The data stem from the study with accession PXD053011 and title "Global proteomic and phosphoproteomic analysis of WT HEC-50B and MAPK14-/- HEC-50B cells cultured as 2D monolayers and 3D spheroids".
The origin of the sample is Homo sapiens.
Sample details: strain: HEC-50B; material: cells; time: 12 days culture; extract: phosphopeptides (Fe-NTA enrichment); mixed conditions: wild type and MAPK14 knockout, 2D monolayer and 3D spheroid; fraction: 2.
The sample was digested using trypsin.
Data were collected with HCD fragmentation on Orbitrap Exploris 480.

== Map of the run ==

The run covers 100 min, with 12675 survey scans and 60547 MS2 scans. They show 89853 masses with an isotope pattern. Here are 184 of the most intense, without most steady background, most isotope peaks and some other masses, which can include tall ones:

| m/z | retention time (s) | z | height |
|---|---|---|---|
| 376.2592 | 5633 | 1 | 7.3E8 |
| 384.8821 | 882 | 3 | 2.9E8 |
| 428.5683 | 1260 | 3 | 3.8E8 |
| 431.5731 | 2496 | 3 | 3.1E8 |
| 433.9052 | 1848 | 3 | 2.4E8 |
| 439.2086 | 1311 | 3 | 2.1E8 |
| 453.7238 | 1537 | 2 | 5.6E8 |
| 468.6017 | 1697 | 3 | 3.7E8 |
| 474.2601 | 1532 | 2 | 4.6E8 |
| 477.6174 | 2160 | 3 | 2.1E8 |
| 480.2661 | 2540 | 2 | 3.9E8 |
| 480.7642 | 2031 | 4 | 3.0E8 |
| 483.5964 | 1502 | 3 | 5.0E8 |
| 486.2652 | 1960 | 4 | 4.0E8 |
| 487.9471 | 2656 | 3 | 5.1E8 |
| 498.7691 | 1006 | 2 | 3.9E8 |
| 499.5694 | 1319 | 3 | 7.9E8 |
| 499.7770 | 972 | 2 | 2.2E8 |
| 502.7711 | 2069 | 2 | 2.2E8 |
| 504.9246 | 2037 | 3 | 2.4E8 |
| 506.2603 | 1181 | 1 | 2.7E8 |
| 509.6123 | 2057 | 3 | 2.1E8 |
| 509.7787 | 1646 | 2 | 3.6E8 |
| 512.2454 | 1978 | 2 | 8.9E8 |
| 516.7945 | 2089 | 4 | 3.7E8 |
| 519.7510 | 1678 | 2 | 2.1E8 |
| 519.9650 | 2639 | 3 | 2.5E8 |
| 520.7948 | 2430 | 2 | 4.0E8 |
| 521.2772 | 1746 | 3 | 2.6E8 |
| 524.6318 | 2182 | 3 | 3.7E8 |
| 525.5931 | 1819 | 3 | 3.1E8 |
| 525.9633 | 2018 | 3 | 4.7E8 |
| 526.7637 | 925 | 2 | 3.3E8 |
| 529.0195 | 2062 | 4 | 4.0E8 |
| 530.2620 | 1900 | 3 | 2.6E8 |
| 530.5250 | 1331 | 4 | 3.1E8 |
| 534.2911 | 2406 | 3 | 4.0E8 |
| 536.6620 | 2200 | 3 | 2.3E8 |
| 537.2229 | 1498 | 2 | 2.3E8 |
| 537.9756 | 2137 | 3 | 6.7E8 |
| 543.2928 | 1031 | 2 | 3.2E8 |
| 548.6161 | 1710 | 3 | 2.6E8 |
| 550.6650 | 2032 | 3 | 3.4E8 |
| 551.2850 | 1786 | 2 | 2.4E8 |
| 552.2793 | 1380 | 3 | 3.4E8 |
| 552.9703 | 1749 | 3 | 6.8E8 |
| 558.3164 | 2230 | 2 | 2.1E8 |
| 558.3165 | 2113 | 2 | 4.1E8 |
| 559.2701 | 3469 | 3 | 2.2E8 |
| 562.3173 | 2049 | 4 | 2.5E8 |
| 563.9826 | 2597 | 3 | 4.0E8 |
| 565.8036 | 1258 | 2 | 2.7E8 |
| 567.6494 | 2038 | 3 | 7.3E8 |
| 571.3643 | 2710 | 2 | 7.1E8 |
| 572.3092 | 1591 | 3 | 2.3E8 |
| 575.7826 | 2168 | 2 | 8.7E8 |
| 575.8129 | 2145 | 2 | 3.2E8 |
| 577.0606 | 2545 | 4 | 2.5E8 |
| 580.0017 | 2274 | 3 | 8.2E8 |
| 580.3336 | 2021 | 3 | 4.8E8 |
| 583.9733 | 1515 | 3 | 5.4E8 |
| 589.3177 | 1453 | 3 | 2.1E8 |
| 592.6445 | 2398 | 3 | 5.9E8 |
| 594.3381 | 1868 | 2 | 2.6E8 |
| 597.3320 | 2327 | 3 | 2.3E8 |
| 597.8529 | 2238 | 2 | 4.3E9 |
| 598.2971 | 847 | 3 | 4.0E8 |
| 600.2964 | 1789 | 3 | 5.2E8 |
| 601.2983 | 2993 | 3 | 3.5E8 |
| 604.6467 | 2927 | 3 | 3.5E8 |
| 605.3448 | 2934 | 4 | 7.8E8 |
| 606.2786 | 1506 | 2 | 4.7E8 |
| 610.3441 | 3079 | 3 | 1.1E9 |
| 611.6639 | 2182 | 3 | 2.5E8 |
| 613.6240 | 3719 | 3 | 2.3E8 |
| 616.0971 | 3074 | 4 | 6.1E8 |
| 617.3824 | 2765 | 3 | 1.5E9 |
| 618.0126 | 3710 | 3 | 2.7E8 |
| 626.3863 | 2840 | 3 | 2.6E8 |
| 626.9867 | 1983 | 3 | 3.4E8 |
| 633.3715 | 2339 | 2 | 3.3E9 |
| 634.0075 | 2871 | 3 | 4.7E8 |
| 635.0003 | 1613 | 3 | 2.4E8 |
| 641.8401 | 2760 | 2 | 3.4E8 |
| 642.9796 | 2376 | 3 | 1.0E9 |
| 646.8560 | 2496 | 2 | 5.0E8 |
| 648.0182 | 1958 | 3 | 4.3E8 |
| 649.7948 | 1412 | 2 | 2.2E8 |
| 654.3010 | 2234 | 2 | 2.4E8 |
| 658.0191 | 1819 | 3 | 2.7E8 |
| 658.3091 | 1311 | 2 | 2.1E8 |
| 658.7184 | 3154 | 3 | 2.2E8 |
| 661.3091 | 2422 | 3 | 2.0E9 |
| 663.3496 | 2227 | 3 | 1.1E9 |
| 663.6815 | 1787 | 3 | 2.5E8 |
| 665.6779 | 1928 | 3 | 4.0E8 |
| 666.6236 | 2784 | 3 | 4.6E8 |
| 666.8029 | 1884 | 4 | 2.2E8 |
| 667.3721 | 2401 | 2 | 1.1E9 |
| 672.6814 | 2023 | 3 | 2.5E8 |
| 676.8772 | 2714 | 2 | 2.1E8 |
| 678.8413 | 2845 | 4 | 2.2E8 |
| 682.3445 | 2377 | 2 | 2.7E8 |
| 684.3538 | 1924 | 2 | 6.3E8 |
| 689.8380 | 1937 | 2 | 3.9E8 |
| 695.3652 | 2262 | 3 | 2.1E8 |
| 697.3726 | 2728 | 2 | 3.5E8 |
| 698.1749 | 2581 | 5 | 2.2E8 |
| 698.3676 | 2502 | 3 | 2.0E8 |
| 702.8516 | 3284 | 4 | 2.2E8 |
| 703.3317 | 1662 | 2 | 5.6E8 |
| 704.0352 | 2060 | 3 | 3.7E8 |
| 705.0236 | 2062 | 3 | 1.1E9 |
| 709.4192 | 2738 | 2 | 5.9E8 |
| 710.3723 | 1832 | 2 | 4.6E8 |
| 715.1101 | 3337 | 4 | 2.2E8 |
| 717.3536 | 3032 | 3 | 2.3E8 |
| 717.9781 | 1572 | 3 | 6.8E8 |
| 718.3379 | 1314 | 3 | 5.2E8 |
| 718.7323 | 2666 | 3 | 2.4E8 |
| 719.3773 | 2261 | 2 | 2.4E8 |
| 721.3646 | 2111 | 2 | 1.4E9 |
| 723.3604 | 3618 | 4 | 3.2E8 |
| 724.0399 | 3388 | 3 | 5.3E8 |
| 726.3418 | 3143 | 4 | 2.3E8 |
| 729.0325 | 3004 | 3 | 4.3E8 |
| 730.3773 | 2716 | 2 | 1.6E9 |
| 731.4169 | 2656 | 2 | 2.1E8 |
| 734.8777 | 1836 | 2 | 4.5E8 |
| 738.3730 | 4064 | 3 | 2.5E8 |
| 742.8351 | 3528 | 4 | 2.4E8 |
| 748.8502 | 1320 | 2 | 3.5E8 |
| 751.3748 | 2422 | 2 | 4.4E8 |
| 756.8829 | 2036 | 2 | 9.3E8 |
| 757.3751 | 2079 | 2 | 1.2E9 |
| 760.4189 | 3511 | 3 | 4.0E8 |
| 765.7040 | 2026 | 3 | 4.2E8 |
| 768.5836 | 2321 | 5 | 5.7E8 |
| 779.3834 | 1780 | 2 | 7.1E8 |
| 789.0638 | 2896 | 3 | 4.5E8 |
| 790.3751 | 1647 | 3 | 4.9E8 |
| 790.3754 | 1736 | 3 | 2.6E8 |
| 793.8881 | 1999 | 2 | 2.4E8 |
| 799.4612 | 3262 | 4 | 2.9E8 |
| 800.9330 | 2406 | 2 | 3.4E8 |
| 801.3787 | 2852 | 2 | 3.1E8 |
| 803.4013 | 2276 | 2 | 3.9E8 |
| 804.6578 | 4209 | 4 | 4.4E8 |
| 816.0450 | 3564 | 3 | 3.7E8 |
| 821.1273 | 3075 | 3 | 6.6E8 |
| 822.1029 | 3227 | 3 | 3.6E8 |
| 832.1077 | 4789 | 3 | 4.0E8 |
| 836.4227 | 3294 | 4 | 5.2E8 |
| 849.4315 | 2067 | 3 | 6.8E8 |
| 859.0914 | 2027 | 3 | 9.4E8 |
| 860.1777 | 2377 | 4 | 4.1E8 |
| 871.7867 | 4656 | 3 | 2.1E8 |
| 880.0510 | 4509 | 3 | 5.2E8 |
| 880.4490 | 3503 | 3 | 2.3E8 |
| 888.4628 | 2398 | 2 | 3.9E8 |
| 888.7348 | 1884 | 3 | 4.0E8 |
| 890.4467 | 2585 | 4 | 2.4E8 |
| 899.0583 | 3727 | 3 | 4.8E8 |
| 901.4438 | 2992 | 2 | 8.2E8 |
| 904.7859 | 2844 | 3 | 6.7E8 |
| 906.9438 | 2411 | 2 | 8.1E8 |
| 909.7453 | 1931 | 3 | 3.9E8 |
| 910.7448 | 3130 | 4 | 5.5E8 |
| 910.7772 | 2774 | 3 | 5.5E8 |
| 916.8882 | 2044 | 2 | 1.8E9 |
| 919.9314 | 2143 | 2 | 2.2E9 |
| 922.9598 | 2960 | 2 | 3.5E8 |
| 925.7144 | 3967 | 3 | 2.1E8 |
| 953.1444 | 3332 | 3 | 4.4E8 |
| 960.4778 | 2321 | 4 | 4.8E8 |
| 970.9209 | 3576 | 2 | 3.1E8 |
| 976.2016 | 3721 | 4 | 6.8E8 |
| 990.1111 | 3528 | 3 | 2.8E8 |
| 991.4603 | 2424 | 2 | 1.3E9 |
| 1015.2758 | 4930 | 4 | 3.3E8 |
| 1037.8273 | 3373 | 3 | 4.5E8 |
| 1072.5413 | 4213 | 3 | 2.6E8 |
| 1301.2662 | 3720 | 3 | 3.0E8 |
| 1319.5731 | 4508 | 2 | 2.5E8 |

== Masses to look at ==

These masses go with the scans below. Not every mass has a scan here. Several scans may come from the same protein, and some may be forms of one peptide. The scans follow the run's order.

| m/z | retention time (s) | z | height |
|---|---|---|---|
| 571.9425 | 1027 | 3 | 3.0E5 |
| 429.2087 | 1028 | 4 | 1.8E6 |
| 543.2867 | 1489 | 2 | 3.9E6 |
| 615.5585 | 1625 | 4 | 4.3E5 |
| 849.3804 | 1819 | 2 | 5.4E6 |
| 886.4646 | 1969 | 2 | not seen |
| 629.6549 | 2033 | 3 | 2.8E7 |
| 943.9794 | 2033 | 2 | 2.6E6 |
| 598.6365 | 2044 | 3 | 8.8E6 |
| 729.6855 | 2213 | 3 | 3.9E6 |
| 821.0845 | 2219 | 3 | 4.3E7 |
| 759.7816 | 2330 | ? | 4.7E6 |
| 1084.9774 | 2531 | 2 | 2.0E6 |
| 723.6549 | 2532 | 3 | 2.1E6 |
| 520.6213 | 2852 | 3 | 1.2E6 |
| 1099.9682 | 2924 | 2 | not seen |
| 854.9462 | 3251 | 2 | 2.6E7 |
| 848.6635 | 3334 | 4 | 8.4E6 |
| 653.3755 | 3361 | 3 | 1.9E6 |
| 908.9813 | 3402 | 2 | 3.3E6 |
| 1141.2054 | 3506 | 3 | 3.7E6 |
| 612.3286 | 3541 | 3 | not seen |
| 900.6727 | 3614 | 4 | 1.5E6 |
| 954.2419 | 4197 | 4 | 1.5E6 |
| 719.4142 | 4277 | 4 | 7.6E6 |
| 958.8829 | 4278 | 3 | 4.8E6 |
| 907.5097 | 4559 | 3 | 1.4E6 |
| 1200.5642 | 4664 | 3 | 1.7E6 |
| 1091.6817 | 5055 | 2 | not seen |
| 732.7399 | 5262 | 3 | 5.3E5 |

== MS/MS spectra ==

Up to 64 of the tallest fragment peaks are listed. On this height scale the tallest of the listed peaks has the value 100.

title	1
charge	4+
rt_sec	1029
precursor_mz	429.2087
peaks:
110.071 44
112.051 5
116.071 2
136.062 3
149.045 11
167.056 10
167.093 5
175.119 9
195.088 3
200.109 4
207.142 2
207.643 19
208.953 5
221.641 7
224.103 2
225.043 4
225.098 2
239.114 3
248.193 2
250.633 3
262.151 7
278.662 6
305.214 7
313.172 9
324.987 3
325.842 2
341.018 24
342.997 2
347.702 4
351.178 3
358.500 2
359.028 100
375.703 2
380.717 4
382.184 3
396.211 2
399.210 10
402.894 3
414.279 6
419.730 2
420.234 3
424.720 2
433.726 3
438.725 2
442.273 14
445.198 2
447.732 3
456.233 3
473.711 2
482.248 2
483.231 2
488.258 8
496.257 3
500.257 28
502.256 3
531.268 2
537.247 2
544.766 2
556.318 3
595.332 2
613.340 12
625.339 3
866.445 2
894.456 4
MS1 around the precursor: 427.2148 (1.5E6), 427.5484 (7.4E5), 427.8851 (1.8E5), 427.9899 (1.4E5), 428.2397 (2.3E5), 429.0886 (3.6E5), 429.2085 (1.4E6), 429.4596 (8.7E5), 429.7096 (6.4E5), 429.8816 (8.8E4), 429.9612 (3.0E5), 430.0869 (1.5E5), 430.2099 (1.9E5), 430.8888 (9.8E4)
Suggested sequence: (tmtpro)-HNS(ph)PSGHLTHSR
Est. probability: 99%
Alternatives: n/a
Assigned peaks: 175.119 -> y1; 262.151 -> y2; 399.210 -> y3; 200.109 -> y3^2; 500.257 -> y4; 250.633 -> y4^2; 613.340 -> y5; 375.703 -> y6^2; 894.456 -> y8; 447.732 -> y8^2; 496.257 -> y9^2; 442.273 -> b1; 221.641 -> b1^2; 556.318 -> b2; 278.662 -> b2^2; 382.184 -> y3-NH3; 482.248 -> y4-H2O; 483.231 -> y4-NH3; 595.332 -> y5-H2O; 438.725 -> y8-H2O^2; 625.339 -> b3-H3PO4; 313.172 -> b3-H3PO4^2; 445.198 -> b5-H2O^2; 866.445 -> b6-H3PO4; 433.726 -> b6-H3PO4^2; 473.711 -> b6-H2O^2; 502.256 -> b7-H3PO4^2; 414.279 -> a1; 167.093 -> int(GH-CO); 195.088 -> int(GH); 225.098 -> int(HS); 239.114 -> int(TH); 110.071 -> immonium H; 305.214 -> whole tag

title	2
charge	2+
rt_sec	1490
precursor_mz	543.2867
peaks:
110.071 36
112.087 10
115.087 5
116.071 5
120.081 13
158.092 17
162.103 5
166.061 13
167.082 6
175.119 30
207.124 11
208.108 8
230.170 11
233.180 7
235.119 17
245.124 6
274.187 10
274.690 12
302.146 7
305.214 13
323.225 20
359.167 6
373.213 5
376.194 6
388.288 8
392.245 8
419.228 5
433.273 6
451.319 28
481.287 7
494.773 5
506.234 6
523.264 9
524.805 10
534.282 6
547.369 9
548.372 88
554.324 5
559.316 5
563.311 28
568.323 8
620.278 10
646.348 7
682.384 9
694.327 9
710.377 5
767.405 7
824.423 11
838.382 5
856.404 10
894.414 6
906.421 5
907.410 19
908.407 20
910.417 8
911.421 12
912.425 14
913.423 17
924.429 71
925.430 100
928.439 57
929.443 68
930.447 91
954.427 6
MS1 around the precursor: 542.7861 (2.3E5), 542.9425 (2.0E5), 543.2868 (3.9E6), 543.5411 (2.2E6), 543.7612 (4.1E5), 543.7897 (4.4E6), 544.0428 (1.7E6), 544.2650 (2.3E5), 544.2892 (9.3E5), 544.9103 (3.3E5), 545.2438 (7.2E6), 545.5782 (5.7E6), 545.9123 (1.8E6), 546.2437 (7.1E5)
Suggested sequence: (tmtpro)-SGNFGGSR
Est. probability: 99%
Alternatives: n/a
Assigned peaks: 175.119 -> y1; 376.194 -> y4; 523.264 -> y5; 694.327 -> y7; 392.245 -> b1; 563.311 -> b3; 710.377 -> b4; 767.405 -> b5; 824.423 -> b6; 158.092 -> y1-NH3; 245.124 -> y2-NH3; 302.146 -> y3-NH3; 359.167 -> y4-NH3; 506.234 -> y5-NH3; 620.278 -> y6-NH3; 682.384 -> a4; 534.282 -> prec-H2O^2; 112.087 -> immonium R-NH3; 120.081 -> immonium F; 305.214 -> whole tag

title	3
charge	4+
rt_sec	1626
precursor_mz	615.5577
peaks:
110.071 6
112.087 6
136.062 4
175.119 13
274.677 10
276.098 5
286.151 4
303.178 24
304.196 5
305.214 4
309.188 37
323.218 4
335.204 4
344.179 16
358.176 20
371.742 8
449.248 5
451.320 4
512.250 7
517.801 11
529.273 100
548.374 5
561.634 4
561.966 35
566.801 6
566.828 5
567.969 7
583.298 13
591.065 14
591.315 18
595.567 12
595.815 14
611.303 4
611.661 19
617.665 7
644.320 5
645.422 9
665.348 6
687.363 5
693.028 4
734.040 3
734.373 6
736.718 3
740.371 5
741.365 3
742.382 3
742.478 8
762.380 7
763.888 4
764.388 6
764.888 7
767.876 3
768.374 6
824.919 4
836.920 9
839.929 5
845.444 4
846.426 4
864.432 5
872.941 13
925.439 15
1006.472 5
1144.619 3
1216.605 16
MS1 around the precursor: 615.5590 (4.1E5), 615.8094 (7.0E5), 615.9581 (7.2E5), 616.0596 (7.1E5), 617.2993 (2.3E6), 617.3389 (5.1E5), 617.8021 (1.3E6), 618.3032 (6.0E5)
Suggested sequence: (tmtpro)-SRS(ph)PITTNHRPSPDPEQR
Est. probability: 85%
Alternatives: n/a
Assigned peaks: 175.119 -> y1; 303.178 -> y2; 529.273 -> y4; 925.439 -> y8; 767.876 -> y13^2; 512.250 -> y13^3; 872.941 -> y15^2; 274.677 -> b2^2; 358.176 -> b3^2; 644.320 -> b14^3; 762.380 -> b17^3; 286.151 -> y2-NH3; 864.432 -> y15-NH3^2; 309.188 -> b3-H3PO4^2; 591.065 -> prec-H3PO4^4; 611.303 -> prec-NH3^4; 110.071 -> immonium H; 112.087 -> immonium R-NH3; 305.214 -> whole tag; 591.315 -> prec-H3PO4^4 M+1; 768.374 -> y13^2 M+1

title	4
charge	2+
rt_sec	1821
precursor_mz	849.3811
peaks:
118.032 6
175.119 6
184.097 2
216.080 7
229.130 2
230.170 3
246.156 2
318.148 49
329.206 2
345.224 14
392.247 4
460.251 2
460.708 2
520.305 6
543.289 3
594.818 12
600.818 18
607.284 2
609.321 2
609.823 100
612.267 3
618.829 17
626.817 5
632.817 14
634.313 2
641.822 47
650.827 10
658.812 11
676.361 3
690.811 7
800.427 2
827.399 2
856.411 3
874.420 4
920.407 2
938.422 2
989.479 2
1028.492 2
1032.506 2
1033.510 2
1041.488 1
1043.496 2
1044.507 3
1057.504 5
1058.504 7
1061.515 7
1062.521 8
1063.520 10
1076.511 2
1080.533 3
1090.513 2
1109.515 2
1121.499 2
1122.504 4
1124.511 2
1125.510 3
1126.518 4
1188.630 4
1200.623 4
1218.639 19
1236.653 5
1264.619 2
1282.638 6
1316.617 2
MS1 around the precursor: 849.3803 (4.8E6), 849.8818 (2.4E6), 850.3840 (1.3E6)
Suggested sequence: no reliable match

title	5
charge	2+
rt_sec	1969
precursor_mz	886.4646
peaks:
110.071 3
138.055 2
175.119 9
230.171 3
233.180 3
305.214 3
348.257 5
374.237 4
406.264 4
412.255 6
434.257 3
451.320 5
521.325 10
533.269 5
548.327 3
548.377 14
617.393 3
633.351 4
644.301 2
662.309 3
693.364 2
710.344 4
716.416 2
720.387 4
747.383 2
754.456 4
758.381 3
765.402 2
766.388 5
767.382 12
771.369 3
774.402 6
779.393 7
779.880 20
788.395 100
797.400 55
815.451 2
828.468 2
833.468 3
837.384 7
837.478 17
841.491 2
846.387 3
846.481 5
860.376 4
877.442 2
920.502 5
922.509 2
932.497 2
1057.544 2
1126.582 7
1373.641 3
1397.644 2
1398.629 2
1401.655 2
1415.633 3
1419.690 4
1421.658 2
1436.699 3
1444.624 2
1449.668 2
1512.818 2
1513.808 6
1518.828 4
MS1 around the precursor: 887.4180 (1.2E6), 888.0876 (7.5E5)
Suggested sequence: (tmtpro)-EAQSLSHS(ph)PK(tmtpro)
Est. probability: 99%
Alternatives: n/a
Assigned peaks: 451.320 -> y1; 548.377 -> y2; 434.257 -> b1; 633.351 -> b3; 720.387 -> b4; 833.468 -> b5; 920.502 -> b6; 617.393 -> y3-H3PO4; 754.456 -> y4-H3PO4; 841.491 -> y5-H3PO4; 815.451 -> b5-H2O; 1126.582 -> b8-H3PO4; 406.264 -> a1; 837.478 -> prec-H3PO4^2; 110.071 -> immonium H; 305.214 -> whole tag

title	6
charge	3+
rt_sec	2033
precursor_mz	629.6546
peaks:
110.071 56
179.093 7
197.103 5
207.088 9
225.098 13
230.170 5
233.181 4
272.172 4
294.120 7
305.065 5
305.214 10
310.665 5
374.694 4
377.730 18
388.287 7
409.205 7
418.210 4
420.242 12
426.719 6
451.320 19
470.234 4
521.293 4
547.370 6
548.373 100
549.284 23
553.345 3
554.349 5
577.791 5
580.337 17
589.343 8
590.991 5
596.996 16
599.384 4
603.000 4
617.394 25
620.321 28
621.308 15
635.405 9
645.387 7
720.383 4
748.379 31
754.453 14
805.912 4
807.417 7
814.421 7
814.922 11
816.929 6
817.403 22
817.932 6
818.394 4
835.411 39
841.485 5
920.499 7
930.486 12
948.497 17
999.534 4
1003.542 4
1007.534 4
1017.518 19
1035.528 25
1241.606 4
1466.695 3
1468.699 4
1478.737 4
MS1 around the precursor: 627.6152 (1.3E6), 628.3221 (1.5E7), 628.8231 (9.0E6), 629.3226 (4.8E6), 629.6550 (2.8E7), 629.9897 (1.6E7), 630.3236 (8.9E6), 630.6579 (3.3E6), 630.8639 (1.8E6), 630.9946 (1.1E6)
Compared with scan 5, the neutral mass is about 115.03 Da heavier. Recurring here: that scan's y1 and y2. Shifted by that mass: that scan's b1 to 549.284 (b2 here), b3 to 748.379 (b4 here), b4 to 835.411 (b5 here), b5 to 948.497 (b6 here), b6 to 1035.528 (b7 here).
Suggested sequence: (tmtpro)-DEAQSLSHS(ph)PK(tmtpro)
Est. probability: 99%
Alternatives: n/a
Assigned peaks: 451.320 -> y1; 548.373 -> y2; 426.719 -> y4^2; 470.234 -> y5^2; 420.242 -> b1; 549.284 -> b2; 620.321 -> b3; 748.379 -> b4; 835.411 -> b5; 948.497 -> b6; 1035.528 -> b7; 617.394 -> y3-H3PO4; 754.453 -> y4-H3PO4; 377.730 -> y4-H3PO4^2; 418.210 -> y4-NH3^2; 841.485 -> y5-H3PO4; 817.403 -> b5-H2O; 930.486 -> b6-H2O; 1017.518 -> b7-H2O; 577.791 -> b8-H2O^2; 1241.606 -> b9-H3PO4; 621.308 -> b9-H3PO4^2; 521.293 -> a2; 720.383 -> a4; 807.417 -> a5; 920.499 -> a6; 1007.534 -> a7; 596.996 -> prec-H3PO4^3; 197.103 -> int(SH-CO); 207.088 -> int(SH-H2O); 225.098 -> int(SH); 305.065 -> int(HS(ph)); 110.071 -> immonium H; 305.214 -> whole tag

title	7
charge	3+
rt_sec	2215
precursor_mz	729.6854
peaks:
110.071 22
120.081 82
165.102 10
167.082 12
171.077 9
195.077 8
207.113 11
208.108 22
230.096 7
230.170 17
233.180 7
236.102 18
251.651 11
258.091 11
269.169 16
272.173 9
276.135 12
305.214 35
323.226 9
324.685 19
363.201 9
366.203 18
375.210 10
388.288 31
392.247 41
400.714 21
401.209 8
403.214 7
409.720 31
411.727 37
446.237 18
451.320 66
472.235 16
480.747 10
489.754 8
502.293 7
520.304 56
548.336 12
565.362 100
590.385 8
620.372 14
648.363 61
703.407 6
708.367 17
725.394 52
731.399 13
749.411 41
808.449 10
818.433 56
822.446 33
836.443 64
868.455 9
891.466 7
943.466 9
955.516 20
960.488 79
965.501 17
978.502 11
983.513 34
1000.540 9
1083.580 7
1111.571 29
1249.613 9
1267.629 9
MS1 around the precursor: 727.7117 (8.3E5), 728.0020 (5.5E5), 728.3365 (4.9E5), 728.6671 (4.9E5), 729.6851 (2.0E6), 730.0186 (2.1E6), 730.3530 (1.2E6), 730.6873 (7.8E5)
Suggested sequence: (tmtpro)-SQQTSFQSS(ph)PC(cam)NK(tmtpro)
Est. probability: 95%
Alternatives: n/a
Assigned peaks: 451.320 -> y1; 565.362 -> y2; 725.394 -> y3; 363.201 -> y3^2; 822.446 -> y4; 411.727 -> y4^2; 392.247 -> b1; 520.304 -> b2; 648.363 -> b3; 749.411 -> b4; 836.443 -> b5; 983.513 -> b6; 1111.571 -> b7; 548.336 -> y2-NH3; 708.367 -> y3-NH3; 403.214 -> y4-NH3^2; 891.466 -> y5-H3PO4; 446.237 -> y5-H3PO4^2; 978.502 -> y6-H3PO4; 489.754 -> y6-H3PO4^2; 502.293 -> b2-H2O; 731.399 -> b4-H2O; 818.433 -> b5-H2O; 965.501 -> b6-H2O; 1267.629 -> b9-H3PO4; 620.372 -> a3; 808.449 -> a5; 955.516 -> a6; 1083.580 -> a7; 230.096 -> int(PC(cam)-CO); 258.091 -> int(PC(cam)); 276.135 -> int(FQ); 120.081 -> immonium F; 305.214 -> whole tag

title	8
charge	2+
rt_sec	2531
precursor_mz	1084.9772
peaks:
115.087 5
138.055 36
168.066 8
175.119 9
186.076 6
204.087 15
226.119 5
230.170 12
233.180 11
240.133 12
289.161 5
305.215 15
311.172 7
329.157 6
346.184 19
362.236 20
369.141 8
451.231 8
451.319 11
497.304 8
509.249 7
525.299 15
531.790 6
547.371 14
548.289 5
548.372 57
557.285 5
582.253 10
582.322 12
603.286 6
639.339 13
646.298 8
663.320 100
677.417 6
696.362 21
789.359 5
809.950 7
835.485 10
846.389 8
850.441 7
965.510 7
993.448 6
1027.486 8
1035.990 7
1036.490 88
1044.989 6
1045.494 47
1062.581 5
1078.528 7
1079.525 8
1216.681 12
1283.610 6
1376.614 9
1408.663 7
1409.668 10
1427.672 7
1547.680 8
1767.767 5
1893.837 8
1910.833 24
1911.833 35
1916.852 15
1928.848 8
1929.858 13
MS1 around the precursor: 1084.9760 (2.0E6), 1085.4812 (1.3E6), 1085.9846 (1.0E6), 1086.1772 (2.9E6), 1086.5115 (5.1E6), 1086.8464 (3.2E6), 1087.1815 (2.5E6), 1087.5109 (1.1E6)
Suggested sequence: (tmtpro)-GYGGGPGGGNFGGS(ph)PGYGGGR
Est. probability: 99%
Alternatives: n/a
Assigned peaks: 175.119 -> y1; 289.161 -> y3; 346.184 -> y4; 509.249 -> y5; 663.320 -> y7; 362.236 -> b1; 525.299 -> b2; 582.322 -> b3; 639.339 -> b4; 696.362 -> b5; 850.441 -> b7; 1078.528 -> b10; 329.157 -> y4-NH3; 646.298 -> y7-NH3; 789.359 -> y9-H3PO4; 846.389 -> y10-H3PO4; 993.448 -> y11-H3PO4; 1408.663 -> b14-H3PO4; 497.304 -> a2; 1035.990 -> prec-H3PO4^2; 305.215 -> whole tag; 1079.525 -> b10 M+1; 1409.668 -> b14-H3PO4 M+1

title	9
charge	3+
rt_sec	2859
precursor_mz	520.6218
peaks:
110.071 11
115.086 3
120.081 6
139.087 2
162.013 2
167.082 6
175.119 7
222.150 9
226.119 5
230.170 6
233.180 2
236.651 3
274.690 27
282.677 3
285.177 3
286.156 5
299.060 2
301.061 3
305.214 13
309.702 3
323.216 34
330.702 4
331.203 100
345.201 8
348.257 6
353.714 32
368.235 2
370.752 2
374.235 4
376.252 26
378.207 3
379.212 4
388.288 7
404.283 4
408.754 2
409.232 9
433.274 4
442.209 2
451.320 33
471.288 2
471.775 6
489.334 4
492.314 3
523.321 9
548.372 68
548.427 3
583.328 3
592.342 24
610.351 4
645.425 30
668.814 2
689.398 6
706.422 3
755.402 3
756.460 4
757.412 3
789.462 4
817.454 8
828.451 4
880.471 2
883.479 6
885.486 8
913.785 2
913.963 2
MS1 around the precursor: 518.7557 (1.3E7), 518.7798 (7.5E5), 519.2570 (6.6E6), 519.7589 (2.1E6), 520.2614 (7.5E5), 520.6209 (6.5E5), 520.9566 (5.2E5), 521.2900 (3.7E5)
Suggested sequence: (tmtpro)-AFS(ph)PQPPK(tmtpro)
Est. probability: 99%
Alternatives: n/a
Assigned peaks: 451.320 -> y1; 548.372 -> y2; 274.690 -> y2^2; 645.425 -> y3; 323.216 -> y3^2; 376.252 -> b1; 523.321 -> b2; 756.460 -> y4-NH3; 592.342 -> b3-H3PO4; 689.398 -> b4-H3PO4; 817.454 -> b5-H3PO4; 348.257 -> a1; 226.119 -> int(PQ); 120.081 -> immonium F; 305.214 -> whole tag

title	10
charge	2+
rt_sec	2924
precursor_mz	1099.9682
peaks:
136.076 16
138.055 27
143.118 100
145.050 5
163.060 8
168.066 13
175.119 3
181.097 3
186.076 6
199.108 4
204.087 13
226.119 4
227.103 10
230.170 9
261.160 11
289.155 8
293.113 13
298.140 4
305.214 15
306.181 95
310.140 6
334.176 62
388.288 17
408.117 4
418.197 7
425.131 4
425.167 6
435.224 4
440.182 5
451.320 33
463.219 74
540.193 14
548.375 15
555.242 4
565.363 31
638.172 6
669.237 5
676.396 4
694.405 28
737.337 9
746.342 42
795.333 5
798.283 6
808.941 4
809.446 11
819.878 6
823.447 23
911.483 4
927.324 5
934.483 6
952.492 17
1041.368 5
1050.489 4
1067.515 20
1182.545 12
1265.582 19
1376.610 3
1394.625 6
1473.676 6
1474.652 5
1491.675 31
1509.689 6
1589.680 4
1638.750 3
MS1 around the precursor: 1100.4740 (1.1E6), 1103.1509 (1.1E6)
Suggested sequence: no reliable match

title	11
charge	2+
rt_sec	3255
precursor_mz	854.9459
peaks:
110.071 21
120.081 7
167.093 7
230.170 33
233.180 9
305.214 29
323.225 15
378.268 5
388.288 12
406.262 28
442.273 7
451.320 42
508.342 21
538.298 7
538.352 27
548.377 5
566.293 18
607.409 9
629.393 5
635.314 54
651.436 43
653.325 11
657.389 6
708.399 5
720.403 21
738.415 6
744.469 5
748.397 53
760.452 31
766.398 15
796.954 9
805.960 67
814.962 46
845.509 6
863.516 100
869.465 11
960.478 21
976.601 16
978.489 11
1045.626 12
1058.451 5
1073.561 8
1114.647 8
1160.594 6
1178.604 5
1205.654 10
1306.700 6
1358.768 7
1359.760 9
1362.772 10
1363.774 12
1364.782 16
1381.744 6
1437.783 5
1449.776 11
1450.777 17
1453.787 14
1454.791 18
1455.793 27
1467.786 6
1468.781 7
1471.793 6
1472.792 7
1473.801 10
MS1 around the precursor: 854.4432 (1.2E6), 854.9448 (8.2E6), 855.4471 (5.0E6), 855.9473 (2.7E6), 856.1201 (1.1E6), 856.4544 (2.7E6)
Suggested sequence: (tmtpro)-TC(cam)S(ph)LPDLSK(tmtpro)
Est. probability: 99%
Alternatives: n/a
Assigned peaks: 451.320 -> y1; 538.352 -> y2; 651.436 -> y3; 863.516 -> y5; 976.601 -> y6; 406.262 -> b1; 566.293 -> b2; 1058.451 -> b6; 845.509 -> y5-H2O; 1045.626 -> y7-H3PO4; 1205.654 -> y8-H3PO4; 635.314 -> b3-H3PO4; 748.397 -> b4-H3PO4; 960.478 -> b6-H3PO4; 1073.561 -> b7-H3PO4; 1160.594 -> b8-H3PO4; 378.268 -> a1; 538.298 -> a2; 805.960 -> prec-H3PO4^2; 305.214 -> whole tag

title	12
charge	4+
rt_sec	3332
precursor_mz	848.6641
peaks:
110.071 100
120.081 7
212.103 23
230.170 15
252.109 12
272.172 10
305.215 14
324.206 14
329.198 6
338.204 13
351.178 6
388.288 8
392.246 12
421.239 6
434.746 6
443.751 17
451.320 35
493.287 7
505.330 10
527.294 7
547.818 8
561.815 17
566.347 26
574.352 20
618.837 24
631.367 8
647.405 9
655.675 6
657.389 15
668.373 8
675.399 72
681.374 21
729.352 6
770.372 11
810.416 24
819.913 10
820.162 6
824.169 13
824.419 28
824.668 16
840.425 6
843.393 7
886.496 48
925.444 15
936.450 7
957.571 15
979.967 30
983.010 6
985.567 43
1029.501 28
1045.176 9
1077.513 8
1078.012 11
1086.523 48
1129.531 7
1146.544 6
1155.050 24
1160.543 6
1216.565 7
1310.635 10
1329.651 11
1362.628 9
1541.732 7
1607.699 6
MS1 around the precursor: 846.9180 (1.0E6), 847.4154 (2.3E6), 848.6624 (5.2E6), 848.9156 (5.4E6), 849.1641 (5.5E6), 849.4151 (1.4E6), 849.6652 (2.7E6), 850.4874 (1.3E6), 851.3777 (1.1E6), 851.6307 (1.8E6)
Suggested sequence: (tmtpro)-SLS(ph)TPNVHNVSSSRPDLSGFDEDDK(tmtpro)
Est. probability: 80%
Alternatives: (tmtpro)-SLST(ph)PNVHNVSSSRPDLSGFDEDDK(tmtpro) (confidence 20%)
Too few site-determining ions to place the modification firmly.
Assigned peaks, assuming the first: 451.320 -> y1; 566.347 -> y2; 681.374 -> y3; 810.416 -> y4; 925.444 -> y5; 1129.531 -> y7; 1216.565 -> y8; 1329.651 -> y9; 1541.732 -> y11; 936.450 -> y14^2; 979.967 -> y15^2; 1029.501 -> y16^2; 1086.523 -> y17^2; 1155.050 -> y18^2; 770.372 -> y18^3; 392.246 -> b1; 505.330 -> b2; 1077.513 -> y17-H2O^2; 1078.012 -> y17-NH3^2; 1146.544 -> y18-NH3^2; 574.352 -> b3-H3PO4; 675.399 -> b4-H3PO4; 886.496 -> b6-H3PO4; 985.567 -> b7-H3PO4; 561.815 -> b8-H3PO4^2; 618.837 -> b9-H3PO4^2; 668.373 -> b10-H3PO4^2; 983.010 -> b16-H3PO4^2; 824.169 -> prec-H3PO4^4; 212.103 -> int(PN); 252.109 -> int(HN); 351.178 -> int(NVH); 110.071 -> immonium H; 120.081 -> immonium F; 305.215 -> whole tag; 824.419 -> prec-H3PO4^4 M+1; 824.668 -> prec-H3PO4^4 M+2

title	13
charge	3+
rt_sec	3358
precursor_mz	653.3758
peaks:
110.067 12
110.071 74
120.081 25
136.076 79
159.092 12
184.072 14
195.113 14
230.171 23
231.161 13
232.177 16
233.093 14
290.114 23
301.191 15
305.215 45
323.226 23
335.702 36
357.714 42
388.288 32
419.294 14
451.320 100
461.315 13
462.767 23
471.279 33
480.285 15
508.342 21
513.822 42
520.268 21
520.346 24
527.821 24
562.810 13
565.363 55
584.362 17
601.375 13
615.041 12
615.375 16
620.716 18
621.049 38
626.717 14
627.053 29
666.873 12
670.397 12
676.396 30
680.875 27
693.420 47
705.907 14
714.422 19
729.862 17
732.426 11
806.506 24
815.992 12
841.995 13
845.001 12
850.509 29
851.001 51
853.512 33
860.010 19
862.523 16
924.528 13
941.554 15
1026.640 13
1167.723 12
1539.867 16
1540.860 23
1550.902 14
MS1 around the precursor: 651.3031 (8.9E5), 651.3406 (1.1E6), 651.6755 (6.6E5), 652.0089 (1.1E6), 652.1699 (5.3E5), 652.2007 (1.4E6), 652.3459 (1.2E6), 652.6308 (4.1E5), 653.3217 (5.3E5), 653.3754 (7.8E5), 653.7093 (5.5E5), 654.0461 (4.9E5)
Suggested sequence: unidentified

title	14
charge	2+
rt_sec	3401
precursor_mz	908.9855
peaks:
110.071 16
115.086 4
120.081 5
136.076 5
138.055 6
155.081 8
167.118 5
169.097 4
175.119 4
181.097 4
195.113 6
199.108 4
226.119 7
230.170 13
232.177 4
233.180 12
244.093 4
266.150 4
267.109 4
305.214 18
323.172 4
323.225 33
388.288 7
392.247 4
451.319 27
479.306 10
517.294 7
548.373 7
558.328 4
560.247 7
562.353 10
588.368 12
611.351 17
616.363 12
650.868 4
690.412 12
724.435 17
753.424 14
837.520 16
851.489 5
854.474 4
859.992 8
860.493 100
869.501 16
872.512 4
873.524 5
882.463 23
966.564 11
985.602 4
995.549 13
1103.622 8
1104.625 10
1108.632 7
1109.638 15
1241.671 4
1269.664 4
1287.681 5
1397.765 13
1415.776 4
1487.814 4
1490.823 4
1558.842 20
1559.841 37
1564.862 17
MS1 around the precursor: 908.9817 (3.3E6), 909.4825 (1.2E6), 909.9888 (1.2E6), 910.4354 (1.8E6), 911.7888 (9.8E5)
Suggested sequence: none found

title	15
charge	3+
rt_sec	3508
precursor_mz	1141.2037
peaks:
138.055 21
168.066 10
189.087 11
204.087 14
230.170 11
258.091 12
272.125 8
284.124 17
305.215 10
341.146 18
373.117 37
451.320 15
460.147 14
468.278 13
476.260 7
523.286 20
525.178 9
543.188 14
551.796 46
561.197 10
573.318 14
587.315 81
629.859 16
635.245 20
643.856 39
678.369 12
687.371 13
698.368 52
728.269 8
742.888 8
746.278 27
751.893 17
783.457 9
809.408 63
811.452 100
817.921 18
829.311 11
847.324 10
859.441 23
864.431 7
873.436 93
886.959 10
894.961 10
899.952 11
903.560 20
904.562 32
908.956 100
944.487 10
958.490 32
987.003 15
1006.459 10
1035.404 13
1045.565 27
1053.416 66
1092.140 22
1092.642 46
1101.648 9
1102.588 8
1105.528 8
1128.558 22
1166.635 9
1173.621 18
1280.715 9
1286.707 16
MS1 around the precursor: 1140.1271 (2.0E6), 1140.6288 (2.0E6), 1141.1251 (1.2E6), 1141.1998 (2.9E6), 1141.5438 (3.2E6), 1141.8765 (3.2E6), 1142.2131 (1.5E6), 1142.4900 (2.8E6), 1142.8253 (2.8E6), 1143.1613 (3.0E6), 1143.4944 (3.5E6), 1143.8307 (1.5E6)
Suggested sequence: (tmtpro)-YTELPHGAISEDQAVGPADIPC(cam)DSTGQTST
Est. probability: 99%
Alternatives: n/a
Assigned peaks: 1053.416 -> y10; 468.278 -> b1; 698.368 -> b3; 811.452 -> b4; 1045.565 -> b6; 523.286 -> b6^2; 1102.588 -> b7; 551.796 -> b7^2; 1173.621 -> b8; 587.315 -> b8^2; 1286.707 -> b9; 643.856 -> b9^2; 687.371 -> b10^2; 751.893 -> b11^2; 809.408 -> b12^2; 873.436 -> b13^2; 908.956 -> b14^2; 958.490 -> b15^2; 987.003 -> b16^2; 1128.558 -> b19^2; 189.087 -> y2-H2O; 1035.404 -> y10-H2O; 678.369 -> b10-H2O^2; 742.888 -> b11-H2O^2; 864.431 -> b13-H2O^2; 899.952 -> b14-H2O^2; 783.457 -> a4; 258.091 -> int(PC(cam)); 284.124 -> int(PAD); 341.146 -> int(GPAD); 373.117 -> int(PC(cam)D); 460.147 -> int(PC(cam)DS); 476.260 -> int(PHGAI); 561.197 -> int(PC(cam)DST); 305.215 -> whole tag

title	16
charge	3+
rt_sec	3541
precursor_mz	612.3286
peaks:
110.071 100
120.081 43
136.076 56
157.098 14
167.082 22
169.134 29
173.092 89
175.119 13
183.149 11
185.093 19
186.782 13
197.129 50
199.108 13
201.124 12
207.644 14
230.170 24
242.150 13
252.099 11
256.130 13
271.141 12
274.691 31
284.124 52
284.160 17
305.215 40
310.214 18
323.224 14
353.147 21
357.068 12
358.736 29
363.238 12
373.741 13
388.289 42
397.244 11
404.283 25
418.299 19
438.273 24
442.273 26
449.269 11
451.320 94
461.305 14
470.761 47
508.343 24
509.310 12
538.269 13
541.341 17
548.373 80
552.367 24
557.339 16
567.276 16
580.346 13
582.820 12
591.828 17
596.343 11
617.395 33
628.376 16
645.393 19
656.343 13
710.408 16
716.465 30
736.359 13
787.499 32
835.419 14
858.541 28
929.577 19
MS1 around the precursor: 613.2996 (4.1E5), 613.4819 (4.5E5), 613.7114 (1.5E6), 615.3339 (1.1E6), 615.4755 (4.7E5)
Suggested sequence: (tmtpro)-QGILC(cam)Y(ph)PAPK(tmtpro)
Est. probability: 95%
Alternatives: n/a
Assigned peaks: 451.320 -> y1; 548.373 -> y2; 274.691 -> y2^2; 358.736 -> y4^2; 716.465 -> b4; 136.076 -> immonium Y; 305.215 -> whole tag

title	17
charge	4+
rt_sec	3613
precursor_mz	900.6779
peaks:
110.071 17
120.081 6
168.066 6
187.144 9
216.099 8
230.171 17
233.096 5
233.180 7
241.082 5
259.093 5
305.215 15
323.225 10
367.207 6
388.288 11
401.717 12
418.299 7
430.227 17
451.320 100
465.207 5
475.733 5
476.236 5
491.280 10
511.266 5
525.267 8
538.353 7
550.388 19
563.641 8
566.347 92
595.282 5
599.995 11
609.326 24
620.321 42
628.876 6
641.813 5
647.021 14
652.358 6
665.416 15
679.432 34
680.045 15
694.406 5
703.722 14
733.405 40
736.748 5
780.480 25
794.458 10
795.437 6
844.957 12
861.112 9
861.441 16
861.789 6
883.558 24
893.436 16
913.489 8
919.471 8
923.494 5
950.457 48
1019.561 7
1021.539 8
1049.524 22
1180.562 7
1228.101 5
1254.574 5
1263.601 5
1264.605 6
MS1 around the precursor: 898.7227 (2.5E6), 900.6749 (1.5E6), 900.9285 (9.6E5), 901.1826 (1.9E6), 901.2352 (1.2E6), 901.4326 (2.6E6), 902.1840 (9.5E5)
Suggested sequence: (tmtpro)-GEELC(cam)GVMTISDS(ph)PREQDSESQTLDK(tmtpro)
Est. probability: 40%
Alternatives: (tmtpro)-GEELC(cam)GVMTISDSPREQDSES(ph)QTLDK(tmtpro) (confidence 15%); (tmtpro)-GEELC(cam)GVMTISDSPREQDS(ph)ESQTLDK(tmtpro) (confidence 15%); (tmtpro)-GEELC(cam)GVMTIS(ph)DSPREQDSESQTLDK(tmtpro) (confidence 15%)
Too few site-determining ions to place the modification firmly.
Assigned peaks, assuming the first: 451.320 -> y1; 566.347 -> y2; 679.432 -> y3; 780.480 -> y4; 491.280 -> b2; 620.321 -> b3; 733.405 -> b4; 893.436 -> b5; 950.457 -> b6; 1049.524 -> b7; 1180.562 -> b8; 861.441 -> y12-H2O^2; 1263.601 -> b9-H2O; 216.099 -> int(SQ); 233.096 -> int(MT); 241.082 -> int(EE-H2O); 259.093 -> int(EE); 430.227 -> int(SQTL); 511.266 -> int(PREQ); 305.215 -> whole tag; 1264.605 -> b9-H2O M+1

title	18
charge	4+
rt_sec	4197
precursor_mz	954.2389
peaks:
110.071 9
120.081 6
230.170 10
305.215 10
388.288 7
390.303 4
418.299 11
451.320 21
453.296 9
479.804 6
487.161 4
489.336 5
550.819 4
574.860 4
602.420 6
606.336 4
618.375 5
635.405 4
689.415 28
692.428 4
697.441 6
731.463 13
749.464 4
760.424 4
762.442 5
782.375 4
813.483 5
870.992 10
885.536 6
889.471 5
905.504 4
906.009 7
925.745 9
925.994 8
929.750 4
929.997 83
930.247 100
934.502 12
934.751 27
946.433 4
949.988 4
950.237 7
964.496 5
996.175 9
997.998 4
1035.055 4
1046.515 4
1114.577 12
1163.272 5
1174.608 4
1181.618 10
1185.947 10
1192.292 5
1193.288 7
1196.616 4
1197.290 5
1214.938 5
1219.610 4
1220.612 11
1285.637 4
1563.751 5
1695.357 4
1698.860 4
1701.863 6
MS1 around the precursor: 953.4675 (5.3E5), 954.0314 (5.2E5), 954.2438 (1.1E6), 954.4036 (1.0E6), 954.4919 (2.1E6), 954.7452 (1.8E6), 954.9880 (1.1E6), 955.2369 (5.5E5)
Suggested sequence: (tmtpro)-IALEARPLLSQEDS(ph)EEEENELEAINRK(tmtpro)
Est. probability: 98%
Alternatives: n/a
Assigned peaks: 451.320 -> y1; 453.296 -> y5^2; 760.424 -> y10^2; 889.471 -> y12^2; 418.299 -> b1; 489.336 -> b2; 602.420 -> b3; 731.463 -> b4; 479.804 -> b6^2; 813.483 -> b12^2; 870.992 -> b13^2; 905.504 -> b14-H3PO4^2; 1220.612 -> b19-H3PO4^2; 390.303 -> a1; 929.750 -> prec-H3PO4^4; 949.988 -> prec-NH3^4; 305.215 -> whole tag; 906.009 -> b14-H3PO4^2 M+1; 950.237 -> prec-NH3^4 M+1

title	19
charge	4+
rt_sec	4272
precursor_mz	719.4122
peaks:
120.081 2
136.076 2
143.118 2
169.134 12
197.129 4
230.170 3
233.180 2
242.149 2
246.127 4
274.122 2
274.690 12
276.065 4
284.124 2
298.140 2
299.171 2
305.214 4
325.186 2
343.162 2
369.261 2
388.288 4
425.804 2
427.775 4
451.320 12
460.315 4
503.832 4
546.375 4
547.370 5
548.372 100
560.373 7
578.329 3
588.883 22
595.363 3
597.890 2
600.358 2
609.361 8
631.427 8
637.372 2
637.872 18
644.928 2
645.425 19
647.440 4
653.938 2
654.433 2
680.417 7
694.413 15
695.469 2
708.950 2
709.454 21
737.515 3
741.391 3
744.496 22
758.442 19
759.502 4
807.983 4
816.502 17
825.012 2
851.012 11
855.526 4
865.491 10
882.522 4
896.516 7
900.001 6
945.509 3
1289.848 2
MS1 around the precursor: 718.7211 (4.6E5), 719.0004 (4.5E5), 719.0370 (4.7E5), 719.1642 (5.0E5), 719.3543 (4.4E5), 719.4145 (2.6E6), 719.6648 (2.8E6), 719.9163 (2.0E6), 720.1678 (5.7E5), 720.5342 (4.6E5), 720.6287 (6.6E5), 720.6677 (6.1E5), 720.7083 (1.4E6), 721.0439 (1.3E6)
Suggested sequence: (tmtpro)-K(tmtpro)LS(ph)SIGIQVDC(cam)IQPVPK(tmtpro)
Est. probability: 90%
Alternatives: (tmtpro)-K(tmtpro)LSS(ph)IGIQVDC(cam)IQPVPK(tmtpro) (confidence 5%)
Too few site-determining ions to place the modification firmly.
Assigned peaks, assuming the first: 451.320 -> y1; 548.372 -> y2; 274.690 -> y2^2; 647.440 -> y3; 744.496 -> y4; 737.515 -> b1; 369.261 -> b1^2; 425.804 -> b2^2; 609.361 -> b5^2; 637.872 -> b6^2; 694.413 -> b7^2; 758.442 -> b8^2; 807.983 -> b9^2; 865.491 -> b10^2; 945.509 -> b11^2; 855.526 -> y5-NH3; 460.315 -> b3-H3PO4^2; 503.832 -> b4-H3PO4^2; 560.373 -> b5-H3PO4^2; 600.358 -> b5-H2O^2; 588.883 -> b6-H3PO4^2; 1289.848 -> b7-H3PO4; 645.425 -> b7-H3PO4^2; 709.454 -> b8-H3PO4^2; 816.502 -> b10-H3PO4^2; 896.516 -> b11-H3PO4^2; 169.134 -> int(PV-CO); 197.129 -> int(PV); 242.149 -> int(IQ); 246.127 -> int(C(cam)I-CO); 274.122 -> int(C(cam)I); 276.065 -> int(DC(cam)); 299.171 -> int(GIQ); 325.186 -> int(QPV); 343.162 -> int(QVD); 305.214 -> whole tag

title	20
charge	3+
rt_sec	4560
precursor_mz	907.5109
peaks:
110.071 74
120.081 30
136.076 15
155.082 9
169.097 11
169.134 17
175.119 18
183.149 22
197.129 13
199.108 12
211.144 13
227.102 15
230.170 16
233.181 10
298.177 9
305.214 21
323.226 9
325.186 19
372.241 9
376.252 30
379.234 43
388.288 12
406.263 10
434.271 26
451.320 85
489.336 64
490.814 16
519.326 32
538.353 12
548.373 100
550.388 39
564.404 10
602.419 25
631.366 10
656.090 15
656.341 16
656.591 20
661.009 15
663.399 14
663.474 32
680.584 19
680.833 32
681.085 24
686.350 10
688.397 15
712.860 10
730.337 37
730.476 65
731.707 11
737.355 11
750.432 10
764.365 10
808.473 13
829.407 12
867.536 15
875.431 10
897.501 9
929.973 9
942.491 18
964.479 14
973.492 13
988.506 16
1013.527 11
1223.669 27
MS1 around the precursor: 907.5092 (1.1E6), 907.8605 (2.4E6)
Suggested sequence: (tmtpro)-AILQHLGLESTC(cam)DDSIIVK(tmtpro)
Est. probability: 99%
Alternatives: n/a
Assigned peaks: 451.320 -> y1; 550.388 -> y2; 663.474 -> y3; 376.252 -> b1; 489.336 -> b2; 602.419 -> b3; 730.476 -> b4; 867.536 -> b5; 434.271 -> b5^2; 490.814 -> b6^2; 519.326 -> b7^2; 712.860 -> y10-NH3^2; 964.479 -> b15-NH3^2; 110.071 -> immonium H; 305.214 -> whole tag

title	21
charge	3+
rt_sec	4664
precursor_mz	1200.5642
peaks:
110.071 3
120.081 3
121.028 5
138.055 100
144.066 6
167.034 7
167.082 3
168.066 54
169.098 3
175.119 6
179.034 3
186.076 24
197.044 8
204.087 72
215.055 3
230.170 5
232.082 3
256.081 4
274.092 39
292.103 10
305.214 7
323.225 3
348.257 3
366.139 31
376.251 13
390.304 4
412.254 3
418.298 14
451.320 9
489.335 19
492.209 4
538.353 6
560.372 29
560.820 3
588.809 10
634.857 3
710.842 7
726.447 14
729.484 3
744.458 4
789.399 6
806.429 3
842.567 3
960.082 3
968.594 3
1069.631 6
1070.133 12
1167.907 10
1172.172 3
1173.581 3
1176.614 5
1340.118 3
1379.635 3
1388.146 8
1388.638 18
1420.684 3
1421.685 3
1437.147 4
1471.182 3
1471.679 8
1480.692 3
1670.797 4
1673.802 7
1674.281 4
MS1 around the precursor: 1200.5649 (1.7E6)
Suggested sequence: (tmtpro)-ALAPS(ph)PPAEFIYYC(cam)VDEDELQPYTNRR picked at isotope +1
Est. probability: 90%
Alternatives: n/a
Assigned peaks: 175.119 -> y1; 806.429 -> y6; 1176.614 -> y9; 588.809 -> y9^2; 1420.684 -> y11; 710.842 -> y11^2; 1388.146 -> y22^2; 376.251 -> b1; 489.335 -> b2; 560.372 -> b3; 789.399 -> y6-NH3; 1379.635 -> y22-NH3^2; 1471.182 -> y24-H3PO4^2; 726.447 -> b5-H3PO4; 348.257 -> a1; 120.081 -> immonium F; 305.214 -> whole tag; 1388.638 -> y22^2 M+1; 1421.685 -> y11 M+1; 1471.679 -> y24-H3PO4^2 M+1

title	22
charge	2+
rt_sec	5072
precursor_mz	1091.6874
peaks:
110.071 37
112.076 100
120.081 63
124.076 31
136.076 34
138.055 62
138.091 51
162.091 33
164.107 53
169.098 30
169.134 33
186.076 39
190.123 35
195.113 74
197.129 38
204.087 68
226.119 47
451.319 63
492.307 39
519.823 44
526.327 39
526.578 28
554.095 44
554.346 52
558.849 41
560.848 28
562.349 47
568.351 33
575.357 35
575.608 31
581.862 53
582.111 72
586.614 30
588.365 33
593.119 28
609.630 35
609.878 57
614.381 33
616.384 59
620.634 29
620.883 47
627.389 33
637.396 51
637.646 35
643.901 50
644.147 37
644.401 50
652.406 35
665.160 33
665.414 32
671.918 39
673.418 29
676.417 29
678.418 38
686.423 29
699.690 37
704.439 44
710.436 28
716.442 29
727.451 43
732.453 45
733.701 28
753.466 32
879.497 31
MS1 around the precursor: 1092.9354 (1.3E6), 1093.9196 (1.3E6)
Suggested sequence: unknown

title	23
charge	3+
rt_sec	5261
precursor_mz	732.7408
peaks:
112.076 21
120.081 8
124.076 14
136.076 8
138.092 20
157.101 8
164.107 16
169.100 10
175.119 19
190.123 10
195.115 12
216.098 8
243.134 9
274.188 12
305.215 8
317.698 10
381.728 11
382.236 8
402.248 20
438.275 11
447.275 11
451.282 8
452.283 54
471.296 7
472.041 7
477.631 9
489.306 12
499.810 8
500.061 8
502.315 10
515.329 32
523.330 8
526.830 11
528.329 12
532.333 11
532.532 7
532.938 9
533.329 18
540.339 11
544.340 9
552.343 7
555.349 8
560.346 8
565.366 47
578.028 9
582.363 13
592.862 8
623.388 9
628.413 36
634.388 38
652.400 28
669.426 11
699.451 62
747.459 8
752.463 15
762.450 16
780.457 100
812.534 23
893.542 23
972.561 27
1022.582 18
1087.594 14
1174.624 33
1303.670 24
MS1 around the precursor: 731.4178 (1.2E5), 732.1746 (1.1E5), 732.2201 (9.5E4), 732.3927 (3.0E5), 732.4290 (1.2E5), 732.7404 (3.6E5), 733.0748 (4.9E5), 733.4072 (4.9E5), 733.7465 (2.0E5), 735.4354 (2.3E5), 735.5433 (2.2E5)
Suggested sequence: (tmtpro)-FLSQIESDC(cam)LALLQVR
Est. probability: 99%
Alternatives: n/a
Assigned peaks: 175.119 -> y1; 274.188 -> y2; 402.248 -> y3; 515.329 -> y4; 628.413 -> y5; 699.451 -> y6; 812.534 -> y7; 972.561 -> y8; 1087.594 -> y9; 1174.624 -> y10; 1303.670 -> y11; 452.283 -> b1; 565.366 -> b2; 652.400 -> b3; 780.457 -> b4; 893.542 -> b5; 1022.582 -> b6; 634.388 -> b3-H2O; 762.450 -> b4-H2O; 752.463 -> a4; 216.098 -> int(SQ); 243.134 -> int(IE); 120.081 -> immonium F; 305.215 -> whole tag

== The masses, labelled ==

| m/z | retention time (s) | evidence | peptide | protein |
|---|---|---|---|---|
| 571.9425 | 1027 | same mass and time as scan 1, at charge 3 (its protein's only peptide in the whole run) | (tmtpro)-HNS(ph)PSGHLTHSR | TEX2 (rests on one peptide) |
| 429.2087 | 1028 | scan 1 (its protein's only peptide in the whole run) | (tmtpro)-HNS(ph)PSGHLTHSR | TEX2 (rests on one peptide) |
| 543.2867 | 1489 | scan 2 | (tmtpro)-SGNFGGSR | HNRNPA2B1 |
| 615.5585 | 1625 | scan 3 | (tmtpro)-SRS(ph)PITTNHRPSPDPEQR | ETV6 |
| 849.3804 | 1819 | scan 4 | unassigned | - |
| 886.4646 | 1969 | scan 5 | (tmtpro)-EAQSLSHS(ph)PK(tmtpro) | PDZD8 |
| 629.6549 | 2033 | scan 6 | (tmtpro)-DEAQSLSHS(ph)PK(tmtpro) | PDZD8 |
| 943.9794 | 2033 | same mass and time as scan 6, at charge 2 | (tmtpro)-DEAQSLSHS(ph)PK(tmtpro) | PDZD8 |
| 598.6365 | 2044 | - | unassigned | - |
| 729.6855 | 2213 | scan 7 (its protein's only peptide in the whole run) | (tmtpro)-SQQTSFQSS(ph)PC(cam)NK(tmtpro) | NFX1 (rests on one peptide) |
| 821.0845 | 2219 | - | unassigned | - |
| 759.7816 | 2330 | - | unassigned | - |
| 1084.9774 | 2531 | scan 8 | (tmtpro)-GYGGGPGGGNFGGS(ph)PGYGGGR | HNRNPA2B1 |
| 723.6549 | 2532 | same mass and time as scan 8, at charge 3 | (tmtpro)-GYGGGPGGGNFGGS(ph)PGYGGGR | HNRNPA2B1 |
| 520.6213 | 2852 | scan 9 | (tmtpro)-AFS(ph)PQPPK(tmtpro) | KIF13A (or a close relative) |
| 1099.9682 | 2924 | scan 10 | unassigned | - |
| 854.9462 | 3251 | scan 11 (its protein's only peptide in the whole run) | (tmtpro)-TC(cam)S(ph)LPDLSK(tmtpro) | NEK1 (rests on one peptide) |
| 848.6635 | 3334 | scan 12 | (tmtpro)-SLS(ph)TPNVHNVSSSRPDLSGFDEDDK(tmtpro) (site uncertain) | KIF13A (or a close relative) |
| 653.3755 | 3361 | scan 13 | unassigned | - |
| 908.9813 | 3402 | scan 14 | unassigned | - |
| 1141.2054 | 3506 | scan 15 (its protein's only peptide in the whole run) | (tmtpro)-YTELPHGAISEDQAVGPADIPC(cam)DSTGQTST | DCTPP1 (rests on one peptide) |
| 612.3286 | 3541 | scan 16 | (tmtpro)-QGILC(cam)Y(ph)PAPK(tmtpro) | MBD1 |
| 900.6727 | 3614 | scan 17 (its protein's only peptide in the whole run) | (tmtpro)-GEELC(cam)GVMTISDS(ph)PREQDSESQTLDK(tmtpro) (only a guess) | CASP8, if the peptide is right (rests on one peptide) |
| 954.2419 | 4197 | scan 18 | (tmtpro)-IALEARPLLSQEDS(ph)EEEENELEAINRK(tmtpro) | KIF13A (or a close relative) |
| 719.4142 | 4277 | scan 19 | (tmtpro)-K(tmtpro)LS(ph)SIGIQVDC(cam)IQPVPK(tmtpro) (site uncertain) | DLGAP4 |
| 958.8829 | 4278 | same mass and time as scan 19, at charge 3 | (tmtpro)-K(tmtpro)LS(ph)SIGIQVDC(cam)IQPVPK(tmtpro) (site uncertain) | DLGAP4 |
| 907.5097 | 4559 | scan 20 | (tmtpro)-AILQHLGLESTC(cam)DDSIIVK(tmtpro) | HK2 |
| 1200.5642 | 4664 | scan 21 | (tmtpro)-ALAPS(ph)PPAEFIYYC(cam)VDEDELQPYTNRR picked at isotope +1 | MBD1 |
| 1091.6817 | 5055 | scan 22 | unassigned | - |
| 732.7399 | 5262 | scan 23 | (tmtpro)-FLSQIESDC(cam)LALLQVR | HK2 |

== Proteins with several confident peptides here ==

- Scans 2 and 8: 2 peptides of Heterogeneous nuclear ribonucleoproteins A2/B1 (HNRNPA2B1, P22626). These scans cover residues 246-266 and 318-325 of its 353 residues.
- Scans 5 and 6: 2 peptides of PDZ domain-containing protein 8 (PDZD8, Q8NEN9). These scans cover residues 513-523 of its 1154 residues.
- Scans 9, 12 and 18: 3 peptides of Isoform 2 of Kinesin-like protein KIF13A (KIF13A, Q9H1H9-2). These scans cover residues 1382-1406, 1458-1465 and 1481-1507 of its 1770 residues. Each could also come from a close relative.
- Scans 16 and 21: 2 peptides of Methyl-CpG-binding domain protein 1 (MBD1, Q9UIS9). These scans cover residues 66-75 and 307-333 of its 605 residues.
- Scans 20 and 23: 2 peptides of Hexokinase-2 (HK2, P52789). These scans cover residues 786-820 of its 917 residues.